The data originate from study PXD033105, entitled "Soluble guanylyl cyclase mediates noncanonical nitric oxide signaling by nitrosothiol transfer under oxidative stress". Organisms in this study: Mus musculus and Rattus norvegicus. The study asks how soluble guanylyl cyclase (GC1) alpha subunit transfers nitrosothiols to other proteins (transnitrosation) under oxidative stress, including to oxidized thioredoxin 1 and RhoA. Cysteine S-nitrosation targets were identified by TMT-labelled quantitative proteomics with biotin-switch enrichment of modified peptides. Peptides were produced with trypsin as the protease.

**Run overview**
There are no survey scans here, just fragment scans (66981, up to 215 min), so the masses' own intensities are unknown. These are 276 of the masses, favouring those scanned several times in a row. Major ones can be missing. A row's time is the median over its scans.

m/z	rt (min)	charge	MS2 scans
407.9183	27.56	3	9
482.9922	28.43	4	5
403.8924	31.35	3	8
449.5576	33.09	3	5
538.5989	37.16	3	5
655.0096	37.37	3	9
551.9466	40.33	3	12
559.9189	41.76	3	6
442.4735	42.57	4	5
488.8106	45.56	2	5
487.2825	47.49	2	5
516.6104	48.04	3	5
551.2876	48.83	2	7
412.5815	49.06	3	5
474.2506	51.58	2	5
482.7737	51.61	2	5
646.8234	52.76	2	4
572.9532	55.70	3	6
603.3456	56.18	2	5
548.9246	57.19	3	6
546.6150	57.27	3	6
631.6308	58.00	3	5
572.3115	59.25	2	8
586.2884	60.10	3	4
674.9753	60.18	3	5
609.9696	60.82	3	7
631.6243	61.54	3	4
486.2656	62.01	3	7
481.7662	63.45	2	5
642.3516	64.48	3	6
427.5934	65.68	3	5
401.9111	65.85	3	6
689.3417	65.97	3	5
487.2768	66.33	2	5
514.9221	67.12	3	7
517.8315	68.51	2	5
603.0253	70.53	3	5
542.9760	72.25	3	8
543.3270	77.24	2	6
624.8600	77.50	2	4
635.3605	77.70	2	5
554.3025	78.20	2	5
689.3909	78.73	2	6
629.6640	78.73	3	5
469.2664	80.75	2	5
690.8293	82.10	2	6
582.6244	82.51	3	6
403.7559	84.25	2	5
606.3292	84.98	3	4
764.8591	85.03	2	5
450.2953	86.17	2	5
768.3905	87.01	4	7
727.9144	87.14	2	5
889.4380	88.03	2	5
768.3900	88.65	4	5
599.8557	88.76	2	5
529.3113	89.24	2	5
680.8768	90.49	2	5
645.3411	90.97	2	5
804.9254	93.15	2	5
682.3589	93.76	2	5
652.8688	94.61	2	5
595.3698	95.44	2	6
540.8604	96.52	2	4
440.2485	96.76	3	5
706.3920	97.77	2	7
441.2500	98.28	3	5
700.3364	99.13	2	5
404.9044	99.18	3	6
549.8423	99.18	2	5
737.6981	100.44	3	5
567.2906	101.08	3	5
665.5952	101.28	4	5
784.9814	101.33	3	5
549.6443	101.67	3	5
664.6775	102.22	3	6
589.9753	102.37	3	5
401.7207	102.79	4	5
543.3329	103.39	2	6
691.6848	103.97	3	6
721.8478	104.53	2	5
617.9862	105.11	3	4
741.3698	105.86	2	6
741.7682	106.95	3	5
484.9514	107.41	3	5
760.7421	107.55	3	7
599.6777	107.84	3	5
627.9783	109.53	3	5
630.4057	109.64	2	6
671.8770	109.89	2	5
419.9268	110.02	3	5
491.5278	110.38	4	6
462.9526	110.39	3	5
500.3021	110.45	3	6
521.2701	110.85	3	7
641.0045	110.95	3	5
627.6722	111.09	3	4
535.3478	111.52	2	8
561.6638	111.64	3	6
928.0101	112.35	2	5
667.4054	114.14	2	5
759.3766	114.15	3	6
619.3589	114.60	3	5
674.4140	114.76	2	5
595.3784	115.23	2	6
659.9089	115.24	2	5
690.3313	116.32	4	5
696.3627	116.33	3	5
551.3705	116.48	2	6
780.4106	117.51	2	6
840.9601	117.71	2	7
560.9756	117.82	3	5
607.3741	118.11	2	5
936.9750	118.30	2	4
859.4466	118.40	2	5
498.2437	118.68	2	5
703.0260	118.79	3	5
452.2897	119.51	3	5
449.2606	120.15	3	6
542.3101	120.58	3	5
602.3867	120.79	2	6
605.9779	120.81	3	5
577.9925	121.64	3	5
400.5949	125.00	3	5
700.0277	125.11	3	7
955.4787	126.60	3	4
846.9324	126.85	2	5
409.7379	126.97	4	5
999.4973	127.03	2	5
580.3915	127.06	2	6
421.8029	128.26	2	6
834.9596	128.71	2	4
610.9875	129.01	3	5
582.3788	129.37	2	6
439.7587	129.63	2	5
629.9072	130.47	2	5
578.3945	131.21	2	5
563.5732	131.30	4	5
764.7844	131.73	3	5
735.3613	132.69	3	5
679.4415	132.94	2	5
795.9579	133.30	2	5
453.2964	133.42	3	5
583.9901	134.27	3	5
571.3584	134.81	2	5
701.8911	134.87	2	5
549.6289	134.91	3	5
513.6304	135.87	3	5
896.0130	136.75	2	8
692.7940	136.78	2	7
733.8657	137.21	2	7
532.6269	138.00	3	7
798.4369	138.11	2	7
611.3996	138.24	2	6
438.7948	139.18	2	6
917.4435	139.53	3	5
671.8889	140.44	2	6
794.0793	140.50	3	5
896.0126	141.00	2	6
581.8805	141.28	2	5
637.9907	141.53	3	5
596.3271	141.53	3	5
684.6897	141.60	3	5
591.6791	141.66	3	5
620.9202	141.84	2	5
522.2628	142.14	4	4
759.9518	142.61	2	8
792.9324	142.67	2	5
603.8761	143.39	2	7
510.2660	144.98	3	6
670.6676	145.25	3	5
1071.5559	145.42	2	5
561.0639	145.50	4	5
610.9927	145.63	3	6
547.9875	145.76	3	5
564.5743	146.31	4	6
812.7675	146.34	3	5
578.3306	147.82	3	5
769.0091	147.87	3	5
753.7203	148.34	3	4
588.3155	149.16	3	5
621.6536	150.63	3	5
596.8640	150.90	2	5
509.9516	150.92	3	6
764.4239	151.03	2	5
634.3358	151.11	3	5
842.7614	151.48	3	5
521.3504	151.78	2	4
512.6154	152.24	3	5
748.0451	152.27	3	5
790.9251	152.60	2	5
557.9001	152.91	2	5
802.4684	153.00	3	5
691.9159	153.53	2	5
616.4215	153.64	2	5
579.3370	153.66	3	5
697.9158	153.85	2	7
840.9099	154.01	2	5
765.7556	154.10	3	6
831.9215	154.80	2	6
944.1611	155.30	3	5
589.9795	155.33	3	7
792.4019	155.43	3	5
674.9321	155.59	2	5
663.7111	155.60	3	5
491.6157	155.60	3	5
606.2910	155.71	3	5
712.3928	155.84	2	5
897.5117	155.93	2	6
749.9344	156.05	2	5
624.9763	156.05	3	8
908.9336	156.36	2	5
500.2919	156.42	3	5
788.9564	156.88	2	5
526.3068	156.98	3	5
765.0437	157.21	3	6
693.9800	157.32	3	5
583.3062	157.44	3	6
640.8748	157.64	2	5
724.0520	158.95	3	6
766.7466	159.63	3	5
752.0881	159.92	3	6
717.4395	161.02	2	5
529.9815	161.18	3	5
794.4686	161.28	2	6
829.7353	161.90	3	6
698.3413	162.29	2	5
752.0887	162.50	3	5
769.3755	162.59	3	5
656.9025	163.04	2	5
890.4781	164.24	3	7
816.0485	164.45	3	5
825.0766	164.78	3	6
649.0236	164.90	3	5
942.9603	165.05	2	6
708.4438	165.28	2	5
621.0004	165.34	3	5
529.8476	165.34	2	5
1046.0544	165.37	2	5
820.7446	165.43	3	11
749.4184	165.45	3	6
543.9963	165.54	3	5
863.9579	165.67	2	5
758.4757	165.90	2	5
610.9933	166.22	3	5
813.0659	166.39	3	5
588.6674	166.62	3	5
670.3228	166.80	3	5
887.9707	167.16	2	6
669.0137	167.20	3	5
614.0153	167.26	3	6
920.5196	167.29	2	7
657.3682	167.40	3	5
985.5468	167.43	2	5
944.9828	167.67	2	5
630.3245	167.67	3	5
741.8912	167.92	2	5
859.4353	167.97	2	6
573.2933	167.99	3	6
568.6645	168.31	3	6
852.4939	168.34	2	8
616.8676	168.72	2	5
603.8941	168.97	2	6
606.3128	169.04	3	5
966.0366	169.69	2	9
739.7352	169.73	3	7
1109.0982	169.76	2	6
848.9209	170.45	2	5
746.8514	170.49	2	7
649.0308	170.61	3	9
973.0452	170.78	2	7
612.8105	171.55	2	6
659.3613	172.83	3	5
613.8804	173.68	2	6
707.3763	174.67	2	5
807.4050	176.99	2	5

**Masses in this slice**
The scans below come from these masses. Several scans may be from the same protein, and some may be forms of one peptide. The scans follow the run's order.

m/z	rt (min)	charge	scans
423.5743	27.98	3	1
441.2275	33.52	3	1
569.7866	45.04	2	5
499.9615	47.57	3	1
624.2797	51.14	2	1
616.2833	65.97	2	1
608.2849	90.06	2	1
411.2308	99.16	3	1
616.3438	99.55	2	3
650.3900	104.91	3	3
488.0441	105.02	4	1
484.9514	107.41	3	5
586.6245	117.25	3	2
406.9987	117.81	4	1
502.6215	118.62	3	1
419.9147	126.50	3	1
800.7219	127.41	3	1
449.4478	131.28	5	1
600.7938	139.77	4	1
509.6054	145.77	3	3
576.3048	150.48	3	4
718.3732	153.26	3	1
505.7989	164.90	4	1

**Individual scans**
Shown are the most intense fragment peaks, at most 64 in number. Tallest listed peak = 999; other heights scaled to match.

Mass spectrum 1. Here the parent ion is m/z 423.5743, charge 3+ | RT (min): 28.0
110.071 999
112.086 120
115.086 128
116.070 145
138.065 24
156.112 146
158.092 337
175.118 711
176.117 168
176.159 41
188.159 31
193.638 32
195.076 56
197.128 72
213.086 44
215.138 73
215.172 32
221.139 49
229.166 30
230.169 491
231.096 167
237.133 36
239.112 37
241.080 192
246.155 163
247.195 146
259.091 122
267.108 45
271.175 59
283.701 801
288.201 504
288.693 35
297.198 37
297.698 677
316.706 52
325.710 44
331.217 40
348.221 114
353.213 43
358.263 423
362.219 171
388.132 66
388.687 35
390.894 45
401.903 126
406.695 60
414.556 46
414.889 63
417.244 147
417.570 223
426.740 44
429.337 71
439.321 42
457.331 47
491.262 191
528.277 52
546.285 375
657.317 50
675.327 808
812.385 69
Annotation: 175.118 y1 +R | 288.201 y2 +I | 417.244 y3 +E | 546.285 y4 +E | 675.327 y5 +E | 812.385 y6 +H | 406.695 y6^2 | 358.263 b1 +[TMT6plex]-K | 457.331 b2 +V | 229.166 b2^2 | 297.698 b3^2 +H | 362.219 b4^2 +E | 426.740 b5^2 +E | 491.262 b6^2 +E | 158.092 y1-17 | 271.175 y2-17 | 528.277 y4-18 | 657.317 y5-18 | 439.321 b2-18 | 288.693 b3-18^2 | 353.213 b4-18^2 | 429.337 a2 | 417.570 precursor-18^3 | 231.096 internal-EE-28 | 237.133 internal-VH | 239.112 internal-HE-28 | 241.080 internal-EE-18 | 259.091 internal-EE | 267.108 internal-HE | 388.132 internal-EEE | 110.071 H immonium | 112.086 R-17 immonium | 230.169 whole tag
Proposed peptide: [TMT6plex]-KVHEEEIR
Confidence: 90%
Source protein: Desmin (Des, P48675, Rattus norvegicus)

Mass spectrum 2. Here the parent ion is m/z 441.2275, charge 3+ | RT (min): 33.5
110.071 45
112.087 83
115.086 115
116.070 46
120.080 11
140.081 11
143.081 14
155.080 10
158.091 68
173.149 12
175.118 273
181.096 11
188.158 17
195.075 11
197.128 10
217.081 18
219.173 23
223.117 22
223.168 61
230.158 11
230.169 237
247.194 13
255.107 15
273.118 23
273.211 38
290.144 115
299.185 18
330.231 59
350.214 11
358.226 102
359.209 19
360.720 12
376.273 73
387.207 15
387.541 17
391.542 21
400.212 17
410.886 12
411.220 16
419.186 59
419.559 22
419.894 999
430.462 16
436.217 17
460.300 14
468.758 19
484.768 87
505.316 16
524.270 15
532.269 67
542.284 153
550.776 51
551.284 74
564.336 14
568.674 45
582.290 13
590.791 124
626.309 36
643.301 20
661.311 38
Annotation: 175.118 y1 +R | 290.144 y2 +D | 419.186 y3 +E | 532.269 y4 +L | 661.311 y5 +E | 358.226 b1 +[TMT6plex]-Q | 158.091 y1-17 | 273.118 y2-17 | 643.301 y5-18 | 330.231 a1 | 419.894 precursor-64^3 | 112.087 R-17 immonium | 230.169 whole tag
Proposed peptide: [TMT6plex]-QM[Oxidation]RELEDR
Confidence: 99%
Source protein: Desmin (Des, P48675, Rattus norvegicus)

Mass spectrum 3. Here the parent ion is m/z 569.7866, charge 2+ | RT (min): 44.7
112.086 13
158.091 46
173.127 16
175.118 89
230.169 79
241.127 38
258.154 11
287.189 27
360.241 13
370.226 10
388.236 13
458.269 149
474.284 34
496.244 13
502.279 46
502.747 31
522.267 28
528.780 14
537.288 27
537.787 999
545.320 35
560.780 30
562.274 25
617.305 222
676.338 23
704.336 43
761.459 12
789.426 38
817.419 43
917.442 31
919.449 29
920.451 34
Annotation: 175.118 y1 +R | 522.267 y4 +SLM[Oxidation] | 287.189 b1 +[TMT6plex]-G | 388.236 b2 +T | 502.279 b3 +N | 617.305 b4 +D | 704.336 b5 +S | 817.419 b6 +L | 158.091 y1-17 | 258.154 y2-64 | 458.269 y4-64 | 370.226 b2-18 | 360.241 a2 | 474.284 a3 | 676.338 a5 | 789.426 a6 | 537.787 precursor-64^2 | 560.780 precursor-18^2 | 112.086 R-17 immonium | 230.169 whole tag
Proposed peptide: [TMT6plex]-GTNDSLM[Oxidation]R
Confidence: 99%
Source protein: Desmin (Des, P48675, Rattus norvegicus)

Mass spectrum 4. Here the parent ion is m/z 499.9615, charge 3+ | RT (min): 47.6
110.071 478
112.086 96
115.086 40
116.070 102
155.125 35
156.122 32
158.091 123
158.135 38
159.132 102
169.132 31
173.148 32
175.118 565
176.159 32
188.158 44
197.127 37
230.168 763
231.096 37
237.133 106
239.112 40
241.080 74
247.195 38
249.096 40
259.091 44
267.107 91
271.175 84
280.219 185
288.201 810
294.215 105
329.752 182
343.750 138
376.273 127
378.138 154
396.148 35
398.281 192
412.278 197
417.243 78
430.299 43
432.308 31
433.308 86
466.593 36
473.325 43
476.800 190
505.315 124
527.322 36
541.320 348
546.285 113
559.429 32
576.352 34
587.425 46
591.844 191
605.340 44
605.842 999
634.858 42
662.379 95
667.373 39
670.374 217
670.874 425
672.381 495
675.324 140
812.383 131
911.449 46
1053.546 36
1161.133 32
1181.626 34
Compared with scan 1, the neutral mass is about 229.16 Da heavier. The peaks in common include scan 1's y1, y2, y3, y4, y5 and y6. Moved by the same mass, divided by the ion's charge: scan 1's b1 to 587.425, b2^2 to 343.750, b3^2 to 412.278, b4^2 to 476.800, b5^2 to 541.320.
Annotation: 175.118 y1 +R | 288.201 y2 +I | 417.243 y3 +E | 546.285 y4 +E | 675.324 y5 +E | 812.383 y6 +H | 911.449 y7 +V | 587.425 b1 +[TMT6plex]-K[TMT6plex] | 294.215 b1^2 | 343.750 b2^2 +V | 412.278 b3^2 +H | 476.800 b4^2 +E | 541.320 b5^2 +E | 605.842 b6^2 +E | 662.379 b7^2 +I | 158.091 y1-17 | 271.175 y2-17 | 559.429 a1 | 231.096 internal-EE-28 | 237.133 internal-VH | 239.112 internal-HE-28 | 241.080 internal-EE-18 | 249.096 internal-HE-18 | 259.091 internal-EE | 267.107 internal-HE | 378.138 internal-HEE-18 | 396.148 internal-HEE | 110.071 H immonium | 112.086 R-17 immonium | 230.168 whole tag
Proposed peptide: [TMT6plex]-K[TMT6plex]VHEEEIR
Confidence: 99%
Source protein: Desmin (Des, P48675, Rattus norvegicus)

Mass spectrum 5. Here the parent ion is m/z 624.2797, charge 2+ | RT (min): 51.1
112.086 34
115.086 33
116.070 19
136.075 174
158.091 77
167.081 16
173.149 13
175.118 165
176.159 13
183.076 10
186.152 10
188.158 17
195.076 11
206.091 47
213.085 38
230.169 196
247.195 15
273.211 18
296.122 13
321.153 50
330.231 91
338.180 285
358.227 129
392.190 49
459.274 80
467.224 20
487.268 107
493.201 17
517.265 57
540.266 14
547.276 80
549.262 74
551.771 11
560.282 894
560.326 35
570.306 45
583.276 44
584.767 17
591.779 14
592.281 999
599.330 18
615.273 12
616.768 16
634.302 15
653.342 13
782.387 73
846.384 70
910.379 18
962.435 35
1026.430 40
Annotation: 175.118 y1 +R | 338.180 y2 +Y | 467.224 y3 +E | 358.227 b1 +[TMT6plex]-Q | 487.268 b2 +E | 634.302 b3 +M[Oxidation] | 910.379 b5 +M[Oxidation]E | 158.091 y1-17 | 321.153 y2-17 | 570.306 b3-64 | 846.384 b5-64 | 330.231 a1 | 459.274 a2 | 592.281 precursor-64^2 | 615.273 precursor-18^2 | 112.086 R-17 immonium | 136.075 Y immonium | 230.169 whole tag
Proposed peptide: [TMT6plex]-QEM[Oxidation]M[Oxidation]EYR
Confidence: 99%
Source protein: Desmin (Des, P48675, Rattus norvegicus)

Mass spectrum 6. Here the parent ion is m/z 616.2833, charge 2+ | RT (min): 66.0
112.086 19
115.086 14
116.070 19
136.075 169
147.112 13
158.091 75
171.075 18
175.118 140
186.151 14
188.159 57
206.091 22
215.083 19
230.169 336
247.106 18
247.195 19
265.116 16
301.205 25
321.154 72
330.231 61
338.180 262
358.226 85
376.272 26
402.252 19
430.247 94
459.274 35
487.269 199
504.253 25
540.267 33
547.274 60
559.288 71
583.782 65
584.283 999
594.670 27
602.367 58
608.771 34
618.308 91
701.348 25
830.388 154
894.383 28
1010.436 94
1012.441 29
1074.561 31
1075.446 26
Relative to scan 5, the neutral mass is about 15.99 Da lighter. The peaks in common include that scan's b1, b2, y1 and y2. Shifted by that mass: that scan's b3 to 618.308, b5 to 894.383.
Annotation: 175.118 y1 +R | 338.180 y2 +Y | 358.226 b1 +[TMT6plex]-Q | 487.269 b2 +E | 618.308 b3 +M | 894.383 b5 +M[Oxidation]E | 158.091 y1-17 | 321.154 y2-17 | 701.348 b4-64 | 830.388 b5-64 | 330.231 a1 | 459.274 a2 | 584.283 precursor-64^2 | 112.086 R-17 immonium | 136.075 Y immonium | 230.169 whole tag
Proposed peptide: [TMT6plex]-QEMM[Oxidation]EYR
Confidence: 90%
Alternatives: [TMT6plex]-QEM[Oxidation]MEYR [5%]
Too few site-determining ions to place the modification firmly.
Source protein: Desmin (Des, P48675, Rattus norvegicus)

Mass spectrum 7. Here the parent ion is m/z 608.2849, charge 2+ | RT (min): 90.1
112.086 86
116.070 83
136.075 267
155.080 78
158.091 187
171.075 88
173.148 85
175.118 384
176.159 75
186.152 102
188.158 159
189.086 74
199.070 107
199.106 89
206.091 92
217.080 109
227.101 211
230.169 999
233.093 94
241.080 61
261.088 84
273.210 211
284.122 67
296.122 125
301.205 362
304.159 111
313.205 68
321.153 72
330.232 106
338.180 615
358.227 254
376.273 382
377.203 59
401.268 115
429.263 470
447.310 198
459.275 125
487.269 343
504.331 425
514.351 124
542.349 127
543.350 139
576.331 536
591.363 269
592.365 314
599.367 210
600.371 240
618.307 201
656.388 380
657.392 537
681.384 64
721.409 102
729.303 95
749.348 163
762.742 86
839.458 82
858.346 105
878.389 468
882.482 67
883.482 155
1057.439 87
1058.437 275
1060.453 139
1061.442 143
Against scan 6, this peptide measures about 16.00 Da lighter. The peaks in common include that scan's b1, b2, b3, y1 and y2. Moved by the same mass: scan 6's b5 to 878.389.
Annotation: 175.118 y1 +R | 338.180 y2 +Y | 729.303 y5 +MME | 858.346 y6 +E | 358.227 b1 +[TMT6plex]-Q | 487.269 b2 +E | 618.307 b3 +M | 749.348 b4 +M | 878.389 b5 +E | 158.091 y1-17 | 321.153 y2-17 | 330.232 a1 | 459.275 a2 | 112.086 R-17 immonium | 136.075 Y immonium | 230.169 whole tag
Proposed peptide: [TMT6plex]-QEMMEYR
Confidence: 99%
Source protein: Desmin (Des, P48675, Rattus norvegicus)

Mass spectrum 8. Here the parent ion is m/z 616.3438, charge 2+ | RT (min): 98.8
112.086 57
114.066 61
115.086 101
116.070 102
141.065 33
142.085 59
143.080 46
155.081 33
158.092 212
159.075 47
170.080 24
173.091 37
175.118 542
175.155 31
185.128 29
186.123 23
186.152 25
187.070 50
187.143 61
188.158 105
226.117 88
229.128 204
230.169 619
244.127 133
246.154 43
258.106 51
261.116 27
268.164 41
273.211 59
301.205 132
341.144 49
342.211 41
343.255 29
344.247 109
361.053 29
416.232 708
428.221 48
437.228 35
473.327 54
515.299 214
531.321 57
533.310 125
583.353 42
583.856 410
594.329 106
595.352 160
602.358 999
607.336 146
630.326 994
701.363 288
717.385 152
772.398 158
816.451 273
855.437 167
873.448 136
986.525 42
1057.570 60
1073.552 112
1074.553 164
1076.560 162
Annotation: 175.118 y1 +R | 246.154 y2 +A | 531.321 y5 +ATL | 602.358 y6 +A | 717.385 y7 +D | 816.451 y8 +V | 301.205 b1 +[TMT6plex]-A | 416.232 b2 +D | 515.299 b3 +V | 630.326 b4 +D | 701.363 b5 +A | 772.398 b6 +A | 873.448 b7 +T | 986.525 b8 +L | 1057.570 b9 +A | 158.092 y1-17 | 229.128 y2-17 | 342.211 y3-17 | 855.437 b7-18 | 273.211 a1 | 607.336 precursor-18^2 | 115.086 internal-AA-28 | 143.080 internal-AA | 155.081 internal-AT-18 | 159.075 internal-DA-28 | 173.091 internal-AT | 185.128 internal-LA | 187.070 internal-DA | 226.117 internal-AAT-18 | 244.127 internal-AAT | 258.106 internal-DAA | 112.086 R-17 immonium | 230.169 whole tag
Proposed peptide: [TMT6plex]-ADVDAATLAR
Confidence: 99%
Source protein: Desmin (Des, P48675, Rattus norvegicus)

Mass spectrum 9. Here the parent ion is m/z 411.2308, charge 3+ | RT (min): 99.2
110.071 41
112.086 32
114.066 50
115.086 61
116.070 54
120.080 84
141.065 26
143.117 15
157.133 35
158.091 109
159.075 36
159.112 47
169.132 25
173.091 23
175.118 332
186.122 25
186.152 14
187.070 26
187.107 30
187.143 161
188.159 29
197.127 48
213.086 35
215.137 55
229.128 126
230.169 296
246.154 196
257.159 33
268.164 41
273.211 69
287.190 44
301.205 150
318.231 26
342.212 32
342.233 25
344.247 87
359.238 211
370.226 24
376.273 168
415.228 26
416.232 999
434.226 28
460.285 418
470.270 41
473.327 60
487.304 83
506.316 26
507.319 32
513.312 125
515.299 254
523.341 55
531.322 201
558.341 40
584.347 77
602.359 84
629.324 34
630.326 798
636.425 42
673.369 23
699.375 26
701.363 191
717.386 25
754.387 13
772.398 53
The same neutral mass as scan 8, at another charge and at about the same time. Recurring here: that scan's b4, b5, b6, y1, y2, y5, y6 and y7.
Annotation: 175.118 y1 +R | 246.154 y2 +A | 359.238 y3 +L | 460.285 y4 +T | 531.322 y5 +A | 602.359 y6 +A | 717.386 y7 +D | 301.205 b1 +[TMT6plex]-A | 416.232 b2 +D | 515.299 b3 +V | 630.326 b4 +D | 701.363 b5 +A | 772.398 b6 +A | 158.091 y1-17 | 229.128 y2-17 | 342.212 y3-17 | 513.312 y5-18 | 257.159 y5-18^2 | 584.347 y6-18 | 699.375 y7-18 | 754.387 b6-18 | 273.211 a1 | 487.304 a3 | 673.369 a5 | 159.075 internal-DA-28 | 173.091 internal-AT | 187.070 internal-DA | 187.143 internal-TL-28 | 197.127 internal-TL-18 | 215.137 internal-TL | 112.086 R-17 immonium | 230.169 whole tag
Proposed peptide: [TMT6plex]-ADVDAATLAR
Confidence: 99%
Source protein: Desmin (Des, P48675, Rattus norvegicus)

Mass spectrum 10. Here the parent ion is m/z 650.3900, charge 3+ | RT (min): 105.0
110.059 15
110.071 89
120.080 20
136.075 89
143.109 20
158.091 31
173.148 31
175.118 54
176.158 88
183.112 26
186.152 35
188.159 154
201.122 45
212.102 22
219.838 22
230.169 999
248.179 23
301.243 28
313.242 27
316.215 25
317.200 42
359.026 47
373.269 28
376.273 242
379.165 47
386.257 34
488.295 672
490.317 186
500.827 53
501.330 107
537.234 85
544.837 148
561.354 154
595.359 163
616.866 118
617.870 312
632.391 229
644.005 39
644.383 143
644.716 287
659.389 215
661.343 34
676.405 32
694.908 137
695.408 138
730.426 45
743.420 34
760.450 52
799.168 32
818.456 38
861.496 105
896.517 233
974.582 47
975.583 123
Annotation: 376.273 y1 +K[TMT6plex] | 490.317 y2 +N | 561.354 y3 +A | 632.391 y4 +A | 760.450 y5 +Q | 861.496 y6 +T | 974.582 y7 +L | 317.200 b1 +[TMT6plex]-S | 975.583 b5 | 488.295 b5^2 | 544.837 b6^2 +L | 595.359 b7^2 +T | 659.389 b8^2 +Q | 694.908 b9^2 +A | 730.426 b10^2 +A | 743.420 y5-17 | 644.383 precursor-18^3 | 644.716 precursor-17^3 | 230.169 whole tag | 695.408 b9^2 isotope
Proposed peptide: [TMT6plex]-SK[TMT6plex]VSDLTQAANK[TMT6plex]
Confidence: 99%
Source protein: Desmin (Des, P48675, Rattus norvegicus)

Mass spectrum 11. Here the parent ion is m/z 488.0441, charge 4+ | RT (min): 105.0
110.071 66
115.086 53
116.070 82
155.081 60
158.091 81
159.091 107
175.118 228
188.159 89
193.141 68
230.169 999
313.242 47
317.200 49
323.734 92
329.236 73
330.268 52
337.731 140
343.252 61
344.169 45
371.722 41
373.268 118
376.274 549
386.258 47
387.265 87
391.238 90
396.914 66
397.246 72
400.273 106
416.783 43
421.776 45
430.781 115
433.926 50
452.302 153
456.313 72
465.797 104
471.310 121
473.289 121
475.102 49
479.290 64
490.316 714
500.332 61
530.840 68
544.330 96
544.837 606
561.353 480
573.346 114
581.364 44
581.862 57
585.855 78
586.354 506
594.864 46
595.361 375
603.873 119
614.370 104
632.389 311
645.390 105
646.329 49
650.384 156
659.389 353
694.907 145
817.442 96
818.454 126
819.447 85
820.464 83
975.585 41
Same neutral mass as scan 10, at another charge and at about the same time. Recurring here: scan 10's b6^2, b7^2, b8^2, b9^2, y1, y2, y3 and y4.
Annotation: 376.274 y1 +K[TMT6plex] | 490.316 y2 +N | 561.353 y3 +A | 632.389 y4 +A | 317.200 b1 +[TMT6plex]-S | 337.731 b2^2 +K[TMT6plex] | 387.265 b3^2 +V | 430.781 b4^2 +S | 975.585 b5 +D | 544.837 b6^2 +L | 595.361 b7^2 +T | 659.389 b8^2 +Q | 694.907 b9^2 +A | 473.289 y2-17 | 544.330 y3-17 | 421.776 b4-18^2 | 479.290 b5-18^2 | 586.354 b7-18^2 | 650.384 b8-18^2 | 230.169 whole tag
Proposed peptide: [TMT6plex]-SK[TMT6plex]VSDLTQAANK[TMT6plex]
Confidence: 99%
Source protein: Desmin (Des, P48675, Rattus norvegicus)

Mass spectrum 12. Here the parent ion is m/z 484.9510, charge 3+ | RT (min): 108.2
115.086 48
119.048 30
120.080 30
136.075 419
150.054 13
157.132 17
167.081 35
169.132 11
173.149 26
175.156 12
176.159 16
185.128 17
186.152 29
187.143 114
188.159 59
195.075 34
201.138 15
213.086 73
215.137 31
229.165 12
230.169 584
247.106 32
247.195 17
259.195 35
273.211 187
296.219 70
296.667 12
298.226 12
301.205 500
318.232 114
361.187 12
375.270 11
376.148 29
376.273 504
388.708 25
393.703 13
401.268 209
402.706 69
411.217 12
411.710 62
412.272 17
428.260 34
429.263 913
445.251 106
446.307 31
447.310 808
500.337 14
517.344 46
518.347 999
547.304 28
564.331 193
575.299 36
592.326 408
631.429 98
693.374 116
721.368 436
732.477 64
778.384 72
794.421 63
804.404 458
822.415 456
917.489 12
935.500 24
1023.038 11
Annotation: 376.273 y1 +K[TMT6plex] | 447.310 y2 +A | 518.347 y3 +A | 631.429 y4 +I | 732.477 y5 +T | 301.205 b1 +[TMT6plex]-A | 429.263 b2 +Q | 592.326 b3 +Y | 721.368 b4 +E | 822.415 b5 +T | 935.500 b6 +I | 500.337 y3-18 | 575.299 b3-17 | 804.404 b5-18 | 917.489 b6-18 | 273.211 a1 | 401.268 a2 | 564.331 a3 | 693.374 a4 | 794.421 a5 | 157.132 internal-IA-28 | 185.128 internal-IA | 187.143 internal-TI-28 | 215.137 internal-TI | 136.075 Y immonium | 230.169 whole tag
Proposed peptide: [TMT6plex]-AQYETIAAK[TMT6plex]
Confidence: 99%
Source protein: Desmin (Des, P48675, Rattus norvegicus)

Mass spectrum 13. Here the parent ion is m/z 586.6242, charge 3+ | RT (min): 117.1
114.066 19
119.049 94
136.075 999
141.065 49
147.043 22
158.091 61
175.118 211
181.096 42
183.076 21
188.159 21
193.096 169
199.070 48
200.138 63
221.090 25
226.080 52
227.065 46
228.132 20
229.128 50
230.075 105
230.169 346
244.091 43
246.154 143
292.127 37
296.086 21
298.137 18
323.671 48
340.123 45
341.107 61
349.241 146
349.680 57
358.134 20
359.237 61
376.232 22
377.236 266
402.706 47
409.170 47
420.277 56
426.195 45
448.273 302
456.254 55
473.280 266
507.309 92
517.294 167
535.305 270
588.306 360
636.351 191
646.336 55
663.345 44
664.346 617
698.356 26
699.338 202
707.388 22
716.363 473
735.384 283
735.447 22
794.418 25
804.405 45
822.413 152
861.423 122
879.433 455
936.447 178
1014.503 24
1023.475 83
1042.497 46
Annotation: 175.118 y1 +R | 246.154 y2 +A | 359.237 y3 +I | 473.280 y4 +N | 588.306 y5 +D | 716.363 y6 +Q | 936.447 y8 +GY | 1023.475 y9 +S | 377.236 b1 +[TMT6plex]-F | 448.273 b2 +A | 535.305 b3 +S | 664.346 b4 +E | 735.384 b5 +A | 822.413 b6 +S | 879.433 b7 +G | 1042.497 b8 +Y | 158.091 y1-17 | 229.128 y2-17 | 456.254 y4-17 | 698.356 y6-18 | 699.338 y6-17 | 349.680 y6-18^2 | 517.294 b3-18 | 646.336 b4-18 | 804.405 b6-18 | 861.423 b7-18 | 349.241 a1 | 420.277 a2 | 507.309 a3 | 636.351 a4 | 707.388 a5 | 794.418 a6 | 1014.503 a8 | 193.096 internal-GY-28 | 200.138 internal-NI-28 | 221.090 internal-GY | 228.132 internal-NI | 230.075 internal-DN | 244.091 internal-QD | 292.127 internal-YQ | 358.134 internal-QDN | 136.075 Y immonium | 230.169 whole tag
Proposed peptide: [TMT6plex]-FASEASGYQDNIAR
Confidence: 99%
Source protein: Desmin (Des, P48675, Rattus norvegicus)

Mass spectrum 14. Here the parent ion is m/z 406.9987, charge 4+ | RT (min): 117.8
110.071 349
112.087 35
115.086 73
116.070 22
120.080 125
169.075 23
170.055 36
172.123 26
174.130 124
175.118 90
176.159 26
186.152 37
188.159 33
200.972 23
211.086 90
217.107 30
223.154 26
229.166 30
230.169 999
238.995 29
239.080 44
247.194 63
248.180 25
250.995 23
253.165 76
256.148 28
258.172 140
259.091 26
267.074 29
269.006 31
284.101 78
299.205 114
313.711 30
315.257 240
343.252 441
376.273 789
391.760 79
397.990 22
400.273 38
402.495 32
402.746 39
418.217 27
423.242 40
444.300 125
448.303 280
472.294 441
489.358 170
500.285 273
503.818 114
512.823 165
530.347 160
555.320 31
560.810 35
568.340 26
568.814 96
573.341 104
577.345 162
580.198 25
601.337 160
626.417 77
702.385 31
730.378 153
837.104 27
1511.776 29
Annotation: 376.273 y1 +K[TMT6plex] | 489.358 y2 +L | 626.417 y3 +H | 313.711 y3^2 | 391.760 y4^2 +R | 448.303 y5^2 +I | 299.205 y5^3 | 512.823 y6^2 +E | 577.345 y7^2 +E | 343.252 b1 +[TMT6plex]-L | 472.294 b2 +E | 601.337 b3 +E | 730.378 b4 +E | 500.285 b6^2 +IR | 568.814 b7^2 +H | 503.818 y6-18^2 | 568.340 y7-18^2 | 315.257 a1 | 444.300 a2 | 573.341 a3 | 702.385 a4 | 402.495 precursor-18^4 | 402.746 precursor-17^4 | 259.091 internal-EE | 110.071 H immonium | 112.087 R-17 immonium | 230.169 whole tag
Proposed peptide: [TMT6plex]-LEEEIRHLK[TMT6plex]
Confidence: 99%
Source protein: Desmin (Des, P48675, Rattus norvegicus)

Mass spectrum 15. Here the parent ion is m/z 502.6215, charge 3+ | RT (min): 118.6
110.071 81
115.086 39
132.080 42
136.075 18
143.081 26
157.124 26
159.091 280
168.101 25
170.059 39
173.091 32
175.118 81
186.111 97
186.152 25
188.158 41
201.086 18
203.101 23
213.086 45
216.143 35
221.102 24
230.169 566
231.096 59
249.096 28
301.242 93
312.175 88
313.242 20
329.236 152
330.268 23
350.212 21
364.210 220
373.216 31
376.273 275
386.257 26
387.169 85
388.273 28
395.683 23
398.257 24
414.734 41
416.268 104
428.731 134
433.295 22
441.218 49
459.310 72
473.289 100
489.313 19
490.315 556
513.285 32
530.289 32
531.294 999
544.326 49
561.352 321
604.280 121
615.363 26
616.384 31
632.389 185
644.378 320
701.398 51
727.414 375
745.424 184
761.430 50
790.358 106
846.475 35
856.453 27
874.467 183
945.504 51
Compared with scan 11, this peptide measures about 443.30 Da lighter. Recurring here: that scan's y1, y2, y3 and y4.
Annotation: 376.273 y1 +K[TMT6plex] | 490.315 y2 +N | 561.352 y3 +A | 632.389 y4 +A | 761.430 y5 +Q[Deamidated] | 329.236 b1 +[TMT6plex]-V | 416.268 b2 +S | 531.294 b3 +D | 644.378 b4 +L | 745.424 b5 +T | 874.467 b6 +Q[Deamidated] | 945.504 b7 +A | 473.289 y2-17 | 544.326 y3-17 | 615.363 y4-17 | 398.257 b2-18 | 513.285 b3-18 | 727.414 b5-18 | 856.453 b6-18 | 301.242 a1 | 388.273 a2 | 616.384 a4 | 846.475 a6 | 115.086 internal-AA-28 | 143.081 internal-AA | 173.091 internal-Q[Deamidated]A-28 | 201.086 internal-Q[Deamidated]A | 203.101 internal-TQ[Deamidated]-28 | 213.086 internal-TQ[Deamidated]-18 | 231.096 internal-TQ[Deamidated] | 230.169 whole tag
Proposed peptide: [TMT6plex]-VSDLTQ[Deamidated]AANK[TMT6plex]
Confidence: 99%
Source protein: Desmin (Des, P48675, Rattus norvegicus)

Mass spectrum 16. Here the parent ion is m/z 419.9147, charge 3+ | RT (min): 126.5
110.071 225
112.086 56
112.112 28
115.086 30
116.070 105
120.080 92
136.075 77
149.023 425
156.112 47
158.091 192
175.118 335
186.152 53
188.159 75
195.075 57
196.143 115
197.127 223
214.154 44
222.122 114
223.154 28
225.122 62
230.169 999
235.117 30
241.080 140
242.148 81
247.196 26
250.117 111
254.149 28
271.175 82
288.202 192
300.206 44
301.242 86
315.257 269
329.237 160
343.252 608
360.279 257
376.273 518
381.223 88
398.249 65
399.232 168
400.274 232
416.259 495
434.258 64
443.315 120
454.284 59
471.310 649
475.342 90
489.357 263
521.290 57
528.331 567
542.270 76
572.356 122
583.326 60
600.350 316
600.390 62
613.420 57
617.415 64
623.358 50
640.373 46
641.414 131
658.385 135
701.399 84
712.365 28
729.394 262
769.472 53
Annotation: 175.118 y1 +R | 288.202 y2 +L | 416.259 y3 +Q | 658.385 y5 +EI | 343.252 b1 +[TMT6plex]-L | 471.310 b2 +Q | 600.350 b3 +E | 729.394 b4 +E | 158.091 y1-17 | 271.175 y2-17 | 398.249 y3-18 | 399.232 y3-17 | 640.373 y5-18 | 454.284 b2-17 | 583.326 b3-17 | 712.365 b4-17 | 315.257 a1 | 443.315 a2 | 572.356 a3 | 701.399 a4 | 112.086 R-17 immonium | 230.169 whole tag
Proposed peptide: [TMT6plex]-LQEEIQLR
Confidence: 99%
Source protein: Desmin (Des, P48675, Rattus norvegicus)

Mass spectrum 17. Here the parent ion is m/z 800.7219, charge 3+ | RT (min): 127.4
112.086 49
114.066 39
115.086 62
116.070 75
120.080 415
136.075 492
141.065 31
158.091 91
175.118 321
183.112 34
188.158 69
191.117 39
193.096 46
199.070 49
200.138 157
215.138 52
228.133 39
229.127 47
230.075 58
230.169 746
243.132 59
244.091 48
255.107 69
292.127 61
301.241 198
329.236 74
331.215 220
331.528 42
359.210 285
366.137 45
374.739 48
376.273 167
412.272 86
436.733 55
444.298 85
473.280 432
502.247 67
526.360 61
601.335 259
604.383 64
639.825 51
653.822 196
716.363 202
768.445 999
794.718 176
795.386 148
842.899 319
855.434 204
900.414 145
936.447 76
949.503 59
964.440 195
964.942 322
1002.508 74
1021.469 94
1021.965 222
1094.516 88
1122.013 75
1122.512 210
Relative to scan 13, the neutral mass is about 642.29 Da heavier. Shared peaks include scan 13's y1, y4 and y8.
Annotation: 175.118 y1 +R | 473.280 y4 +NIA | 936.447 y8 | 1094.516 y10 +AS | 900.414 y16^2 | 964.942 y17^2 +E | 359.210 b1 +[TMT6plex]-E | 601.335 b3 +LE | 716.363 b4 +D | 436.733 b5^2 +R | 653.822 b9^2 | 842.899 b13^2 | 964.440 b15^2 +QD | 1021.469 b16^2 +N | 158.091 y1-17 | 229.127 y2-17 | 855.434 b5-17 | 1002.508 b6-17 | 331.215 a1 | 444.298 a2 | 794.718 precursor-18^3 | 200.138 internal-NI-28 | 215.138 internal-LE-28 | 228.133 internal-NI | 230.075 internal-DN | 243.132 internal-LE | 244.091 internal-QD | 292.127 internal-YQ | 112.086 R-17 immonium | 120.080 F immonium | 136.075 Y immonium | 230.169 whole tag | 1021.965 b16^2 isotope
Proposed peptide: [TMT6plex]-ELEDRFASEASGYQDNIAR
Confidence: 99%
Source protein: Desmin (Des, P48675, Rattus norvegicus)

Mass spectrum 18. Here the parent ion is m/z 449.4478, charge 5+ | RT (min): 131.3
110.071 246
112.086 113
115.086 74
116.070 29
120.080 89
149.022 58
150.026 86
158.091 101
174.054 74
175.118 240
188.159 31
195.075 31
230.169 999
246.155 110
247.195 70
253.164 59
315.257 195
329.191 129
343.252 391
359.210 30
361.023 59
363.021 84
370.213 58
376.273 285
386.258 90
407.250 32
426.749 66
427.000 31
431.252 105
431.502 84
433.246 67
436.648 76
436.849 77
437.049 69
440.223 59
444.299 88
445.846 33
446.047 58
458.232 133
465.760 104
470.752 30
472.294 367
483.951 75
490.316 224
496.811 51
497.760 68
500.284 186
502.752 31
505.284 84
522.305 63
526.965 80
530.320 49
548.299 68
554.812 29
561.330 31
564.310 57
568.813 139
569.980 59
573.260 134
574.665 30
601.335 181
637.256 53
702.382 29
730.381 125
Against scan 14, this peptide measures about 618.24 Da heavier. Recurring here: scan 14's b1, b2, b3, b4, b6^2 and b7^2. Moved by the same mass, divided by the ion's charge: scan 14's y5^3 to 505.284 (y10^3 here).
Annotation: 175.118 y1 +R | 246.155 y2 +A | 637.256 y5 +DEM[Oxidation] | 497.760 y6^2 +K[TMT6plex] | 505.284 y10^3 | 548.299 y11^3 +E | 343.252 b1 +[TMT6plex]-L | 472.294 b2 +E | 601.335 b3 +E | 730.381 b4 +E | 500.284 b6^2 +IR | 568.813 b7^2 +H | 574.665 b10^3 +LK[TMT6plex]D | 158.091 y1-17 | 329.191 y3-64 | 458.232 y4-64 | 573.260 y5-64 | 465.760 y6-64^2 | 315.257 a1 | 444.299 a2 | 702.382 a4 | 436.648 precursor-64^5 | 445.846 precursor-18^5 | 446.047 precursor-17^5 | 407.250 internal-IRH | 110.071 H immonium | 112.086 R-17 immonium | 230.169 whole tag | 436.849 precursor-64^5 isotope | 437.049 precursor-64^5 2nd isotope
Proposed peptide: [TMT6plex]-LEEEIRHLK[TMT6plex]DEM[Oxidation]AR
Confidence: 99%
Source protein: Desmin (Des, P48675, Rattus norvegicus)

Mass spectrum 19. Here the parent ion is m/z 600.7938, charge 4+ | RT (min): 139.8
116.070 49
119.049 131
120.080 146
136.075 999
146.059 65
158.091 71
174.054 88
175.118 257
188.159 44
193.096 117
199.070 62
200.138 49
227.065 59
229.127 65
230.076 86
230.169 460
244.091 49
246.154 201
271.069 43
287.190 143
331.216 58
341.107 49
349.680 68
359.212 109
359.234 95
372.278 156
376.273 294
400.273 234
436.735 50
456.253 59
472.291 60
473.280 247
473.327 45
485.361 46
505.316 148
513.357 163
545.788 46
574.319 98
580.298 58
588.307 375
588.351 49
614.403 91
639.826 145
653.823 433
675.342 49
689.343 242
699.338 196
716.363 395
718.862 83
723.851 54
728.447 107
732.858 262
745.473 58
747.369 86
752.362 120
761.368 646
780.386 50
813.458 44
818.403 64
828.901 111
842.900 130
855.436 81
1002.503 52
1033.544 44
Same neutral mass as scan 17, at another charge, but 12 min later. Shared peaks include scan 17's b1, b4, b5^2, b9^2, b13^2, y1 and y4.
Annotation: 175.118 y1 +R | 246.154 y2 +A | 359.234 y3 +I | 473.280 y4 +N | 588.307 y5 +D | 359.212 b1 +[TMT6plex]-E | 472.291 b2 +L | 716.363 b4 +ED | 436.735 b5^2 +R | 545.788 b7^2 +FA | 653.823 b9^2 +SE | 689.343 b10^2 +A | 732.858 b11^2 +S | 761.368 b12^2 +G | 842.900 b13^2 +Y | 158.091 y1-17 | 229.127 y2-17 | 456.253 y4-17 | 699.338 y6-17 | 349.680 y6-18^2 | 855.436 b5-17 | 1002.503 b6-17 | 580.298 b8-18^2 | 723.851 b11-18^2 | 752.362 b12-18^2 | 331.216 a1 | 230.076 internal-DN | 244.091 internal-QD | 120.080 F immonium | 136.075 Y immonium | 230.169 whole tag
Proposed peptide: [TMT6plex]-ELEDRFASEASGYQDNIAR
Confidence: 99%
Source protein: Desmin (Des, P48675, Rattus norvegicus)

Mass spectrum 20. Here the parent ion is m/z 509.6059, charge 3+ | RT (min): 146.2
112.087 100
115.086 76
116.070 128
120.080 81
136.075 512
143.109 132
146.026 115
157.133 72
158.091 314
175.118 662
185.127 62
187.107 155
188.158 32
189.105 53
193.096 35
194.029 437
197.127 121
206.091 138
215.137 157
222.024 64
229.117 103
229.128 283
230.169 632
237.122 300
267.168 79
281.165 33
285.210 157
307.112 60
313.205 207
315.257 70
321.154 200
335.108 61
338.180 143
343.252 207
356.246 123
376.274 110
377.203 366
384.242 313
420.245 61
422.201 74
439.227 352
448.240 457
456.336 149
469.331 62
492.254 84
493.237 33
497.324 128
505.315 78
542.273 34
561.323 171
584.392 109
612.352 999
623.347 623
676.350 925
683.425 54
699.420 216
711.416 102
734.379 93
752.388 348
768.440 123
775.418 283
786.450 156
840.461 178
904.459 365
Annotation: 175.118 y1 +R | 338.180 y2 +Y | 439.227 y3 +T | 623.347 y5 +IA | 752.388 y6 +E | 377.203 b1 +[TMT6plex]-M[Oxidation] | 448.240 b2 +A | 561.323 b3 +L | 676.350 b4 +D | 775.418 b5 +V | 904.459 b6 +E | 158.091 y1-17 | 321.154 y2-17 | 422.201 y3-17 | 492.254 y4-18 | 493.237 y4-17 | 734.379 y6-18 | 384.242 b2-64 | 497.324 b3-64 | 612.352 b4-64 | 711.416 b5-64 | 840.461 b6-64 | 420.245 a2 | 157.133 internal-AL-28 | 185.127 internal-AL | 229.117 internal-LD | 112.087 R-17 immonium | 136.075 Y immonium | 230.169 whole tag
Proposed peptide: [TMT6plex]-M[Oxidation]ALDVEIATYR
Confidence: 99%
Source protein: Desmin (Des, P48675, Rattus norvegicus)

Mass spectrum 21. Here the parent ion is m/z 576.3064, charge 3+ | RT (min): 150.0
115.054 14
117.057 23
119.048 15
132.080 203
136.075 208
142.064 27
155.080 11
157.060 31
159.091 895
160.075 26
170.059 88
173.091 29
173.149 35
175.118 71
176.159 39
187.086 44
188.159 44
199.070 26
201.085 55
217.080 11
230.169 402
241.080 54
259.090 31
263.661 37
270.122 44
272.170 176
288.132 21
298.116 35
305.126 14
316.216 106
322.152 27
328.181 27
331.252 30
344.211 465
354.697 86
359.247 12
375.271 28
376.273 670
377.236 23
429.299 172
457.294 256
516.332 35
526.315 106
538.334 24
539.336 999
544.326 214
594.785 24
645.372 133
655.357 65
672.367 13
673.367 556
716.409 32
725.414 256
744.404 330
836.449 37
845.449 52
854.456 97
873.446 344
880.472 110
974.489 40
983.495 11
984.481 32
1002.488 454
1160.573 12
Annotation: 376.273 y1 +K[TMT6plex] | 539.336 y2 +Y | 725.414 y3 +W | 854.456 y4 +E | 983.495 y5 +E | 344.211 b1 +[TMT6plex]-N | 457.294 b2 +I | 544.326 b3 +S | 673.367 b4 +E | 744.404 b5 +A | 873.446 b6 +E | 1002.488 b7 +E | 359.247 y1-17 | 354.697 y3-17^2 | 836.449 y4-18 | 526.315 b3-18 | 655.357 b4-18 | 984.481 b7-18 | 316.216 a1 | 429.299 a2 | 516.332 a3 | 645.372 a4 | 716.409 a5 | 845.449 a6 | 974.489 a7 | 173.091 internal-EA-28 | 199.070 internal-SE-18 | 201.085 internal-EA | 217.080 internal-SE | 241.080 internal-EE-18 | 259.090 internal-EE | 136.075 Y immonium | 159.091 W immonium | 230.169 whole tag
Proposed peptide: [TMT6plex]-NISEAEEWYK[TMT6plex]
Confidence: 99%
Source protein: Desmin (Des, P48675, Rattus norvegicus)

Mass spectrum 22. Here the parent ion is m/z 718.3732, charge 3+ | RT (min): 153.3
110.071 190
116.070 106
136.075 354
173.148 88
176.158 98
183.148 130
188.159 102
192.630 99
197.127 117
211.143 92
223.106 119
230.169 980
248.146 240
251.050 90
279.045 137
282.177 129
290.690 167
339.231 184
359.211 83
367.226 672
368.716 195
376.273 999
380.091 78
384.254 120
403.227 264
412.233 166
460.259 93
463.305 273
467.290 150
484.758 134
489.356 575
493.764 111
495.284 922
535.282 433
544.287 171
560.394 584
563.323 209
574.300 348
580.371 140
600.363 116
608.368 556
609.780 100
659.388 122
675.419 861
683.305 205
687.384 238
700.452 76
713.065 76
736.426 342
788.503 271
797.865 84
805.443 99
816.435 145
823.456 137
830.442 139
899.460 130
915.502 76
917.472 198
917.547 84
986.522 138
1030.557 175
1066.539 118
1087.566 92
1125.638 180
Annotation: 376.273 y1 +K[TMT6plex] | 489.356 y2 +L | 560.394 y3 +A | 675.419 y4 +D | 788.503 y5 +I | 917.547 y6 +E | 1066.539 y7 +C[Methylthio] | 367.226 b1 +[TMT6plex]-H | 495.284 b2 +Q | 248.146 b2^2 | 608.368 b3 +I | 736.426 b4 +Q | 368.716 b4^2 | 823.456 b5 +S | 412.233 b5^2 | 986.522 b6 +Y | 493.764 b6^2 | 1087.566 b7 +T | 544.287 b7^2 | 683.305 b9^2 +C[Methylthio]E | 805.443 b5-18 | 403.227 b5-18^2 | 484.758 b6-18^2 | 535.282 b7-18^2 | 609.780 b8-18^2 | 339.231 a1 | 467.290 a2 | 580.371 a3 | 251.050 internal-TC[Methylthio] | 279.045 internal-C[Methylthio]E | 380.091 internal-TC[Methylthio]E | 110.071 H immonium | 136.075 Y immonium | 230.169 whole tag
Proposed peptide: [TMT6plex]-HQIQSYTC[Methylthio]EIDALK[TMT6plex]
Confidence: 99%
Source protein: Desmin (Des, P48675, Rattus norvegicus)

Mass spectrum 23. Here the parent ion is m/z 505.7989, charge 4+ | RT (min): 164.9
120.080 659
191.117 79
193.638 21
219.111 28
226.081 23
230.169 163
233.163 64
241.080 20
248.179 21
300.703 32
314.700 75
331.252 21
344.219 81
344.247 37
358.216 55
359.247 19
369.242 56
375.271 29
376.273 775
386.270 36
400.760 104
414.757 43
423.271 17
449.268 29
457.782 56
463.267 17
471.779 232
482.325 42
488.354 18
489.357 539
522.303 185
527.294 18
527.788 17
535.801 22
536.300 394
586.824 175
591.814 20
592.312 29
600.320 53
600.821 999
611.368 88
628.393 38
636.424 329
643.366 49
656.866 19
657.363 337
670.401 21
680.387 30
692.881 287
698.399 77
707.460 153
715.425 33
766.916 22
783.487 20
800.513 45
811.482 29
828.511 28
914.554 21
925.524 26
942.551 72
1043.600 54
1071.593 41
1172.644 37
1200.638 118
Annotation: 376.273 y1 +K[TMT6plex] | 489.357 y2 +L | 636.424 y3 +F | 707.460 y4 +A | 386.270 b1 +[TMT6plex]-R | 193.638 b1^2 | 628.393 b3 +IE | 314.700 b3^2 | 715.425 b4 +S | 358.216 b4^2 | 828.511 b5 +L | 414.757 b5^2 | 942.551 b6 +N | 471.779 b6^2 | 1071.593 b7 +E | 536.300 b7^2 | 1200.638 b8 +E | 600.821 b8^2 | 657.363 b9^2 +I | 692.881 b10^2 +A | 359.247 y1-17 | 482.325 b2-17 | 611.368 b3-17 | 698.399 b4-17 | 811.482 b5-17 | 925.524 b6-17 | 463.267 b6-17^2 | 527.294 b7-18^2 | 527.788 b7-17^2 | 591.814 b8-18^2 | 592.312 b8-17^2 | 800.513 a5 | 914.554 a6 | 1043.600 a7 | 1172.644 a8 | 191.117 internal-AF-28 | 219.111 internal-AF | 120.080 F immonium | 230.169 whole tag
Proposed peptide: [TMT6plex]-RIESLNEEIAFLK[TMT6plex]
Confidence: 99%
Source protein: Desmin (Des, P48675, Rattus norvegicus)

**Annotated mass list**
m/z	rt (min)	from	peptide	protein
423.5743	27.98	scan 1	[TMT6plex]-KVHEEEIR	Des
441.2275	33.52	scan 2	[TMT6plex]-QM[Oxidation]RELEDR	Des
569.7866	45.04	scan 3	[TMT6plex]-GTNDSLM[Oxidation]R	Des
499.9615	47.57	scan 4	[TMT6plex]-K[TMT6plex]VHEEEIR	Des
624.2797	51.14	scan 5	[TMT6plex]-QEM[Oxidation]M[Oxidation]EYR	Des
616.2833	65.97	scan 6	[TMT6plex]-QEMM[Oxidation]EYR (site uncertain)	Des
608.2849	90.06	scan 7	[TMT6plex]-QEMMEYR	Des
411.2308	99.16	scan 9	[TMT6plex]-ADVDAATLAR	Des
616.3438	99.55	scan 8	[TMT6plex]-ADVDAATLAR	Des
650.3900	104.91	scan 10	[TMT6plex]-SK[TMT6plex]VSDLTQAANK[TMT6plex]	Des
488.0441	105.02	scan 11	[TMT6plex]-SK[TMT6plex]VSDLTQAANK[TMT6plex]	Des
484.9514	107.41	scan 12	[TMT6plex]-AQYETIAAK[TMT6plex]	Des
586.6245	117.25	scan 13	[TMT6plex]-FASEASGYQDNIAR	Des
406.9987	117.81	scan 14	[TMT6plex]-LEEEIRHLK[TMT6plex]	Des
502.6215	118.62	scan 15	[TMT6plex]-VSDLTQ[Deamidated]AANK[TMT6plex]	Des
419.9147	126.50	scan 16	[TMT6plex]-LQEEIQLR	Des
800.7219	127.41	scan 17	[TMT6plex]-ELEDRFASEASGYQDNIAR	Des
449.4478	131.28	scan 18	[TMT6plex]-LEEEIRHLK[TMT6plex]DEM[Oxidation]AR	Des
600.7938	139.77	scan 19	[TMT6plex]-ELEDRFASEASGYQDNIAR	Des
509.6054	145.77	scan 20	[TMT6plex]-M[Oxidation]ALDVEIATYR	Des
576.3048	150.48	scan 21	[TMT6plex]-NISEAEEWYK[TMT6plex]	Des
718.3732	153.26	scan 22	[TMT6plex]-HQIQSYTC[Methylthio]EIDALK[TMT6plex]	Des
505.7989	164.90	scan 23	[TMT6plex]-RIESLNEEIAFLK[TMT6plex]	Des

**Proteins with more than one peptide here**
- Scans 1, 2, 3, 4, 5, 6, 7, 8, 9, 10, 11, 12, 13, 14, 15, 16, 17, 18, 19, 20, 21, 22 and 23: 17 peptides of Desmin (Des, P48675, Rattus norvegicus). These scans cover residues 193-200, 212-221, 227-247, 278-308, 318-382 and 395-405 of its 469 residues.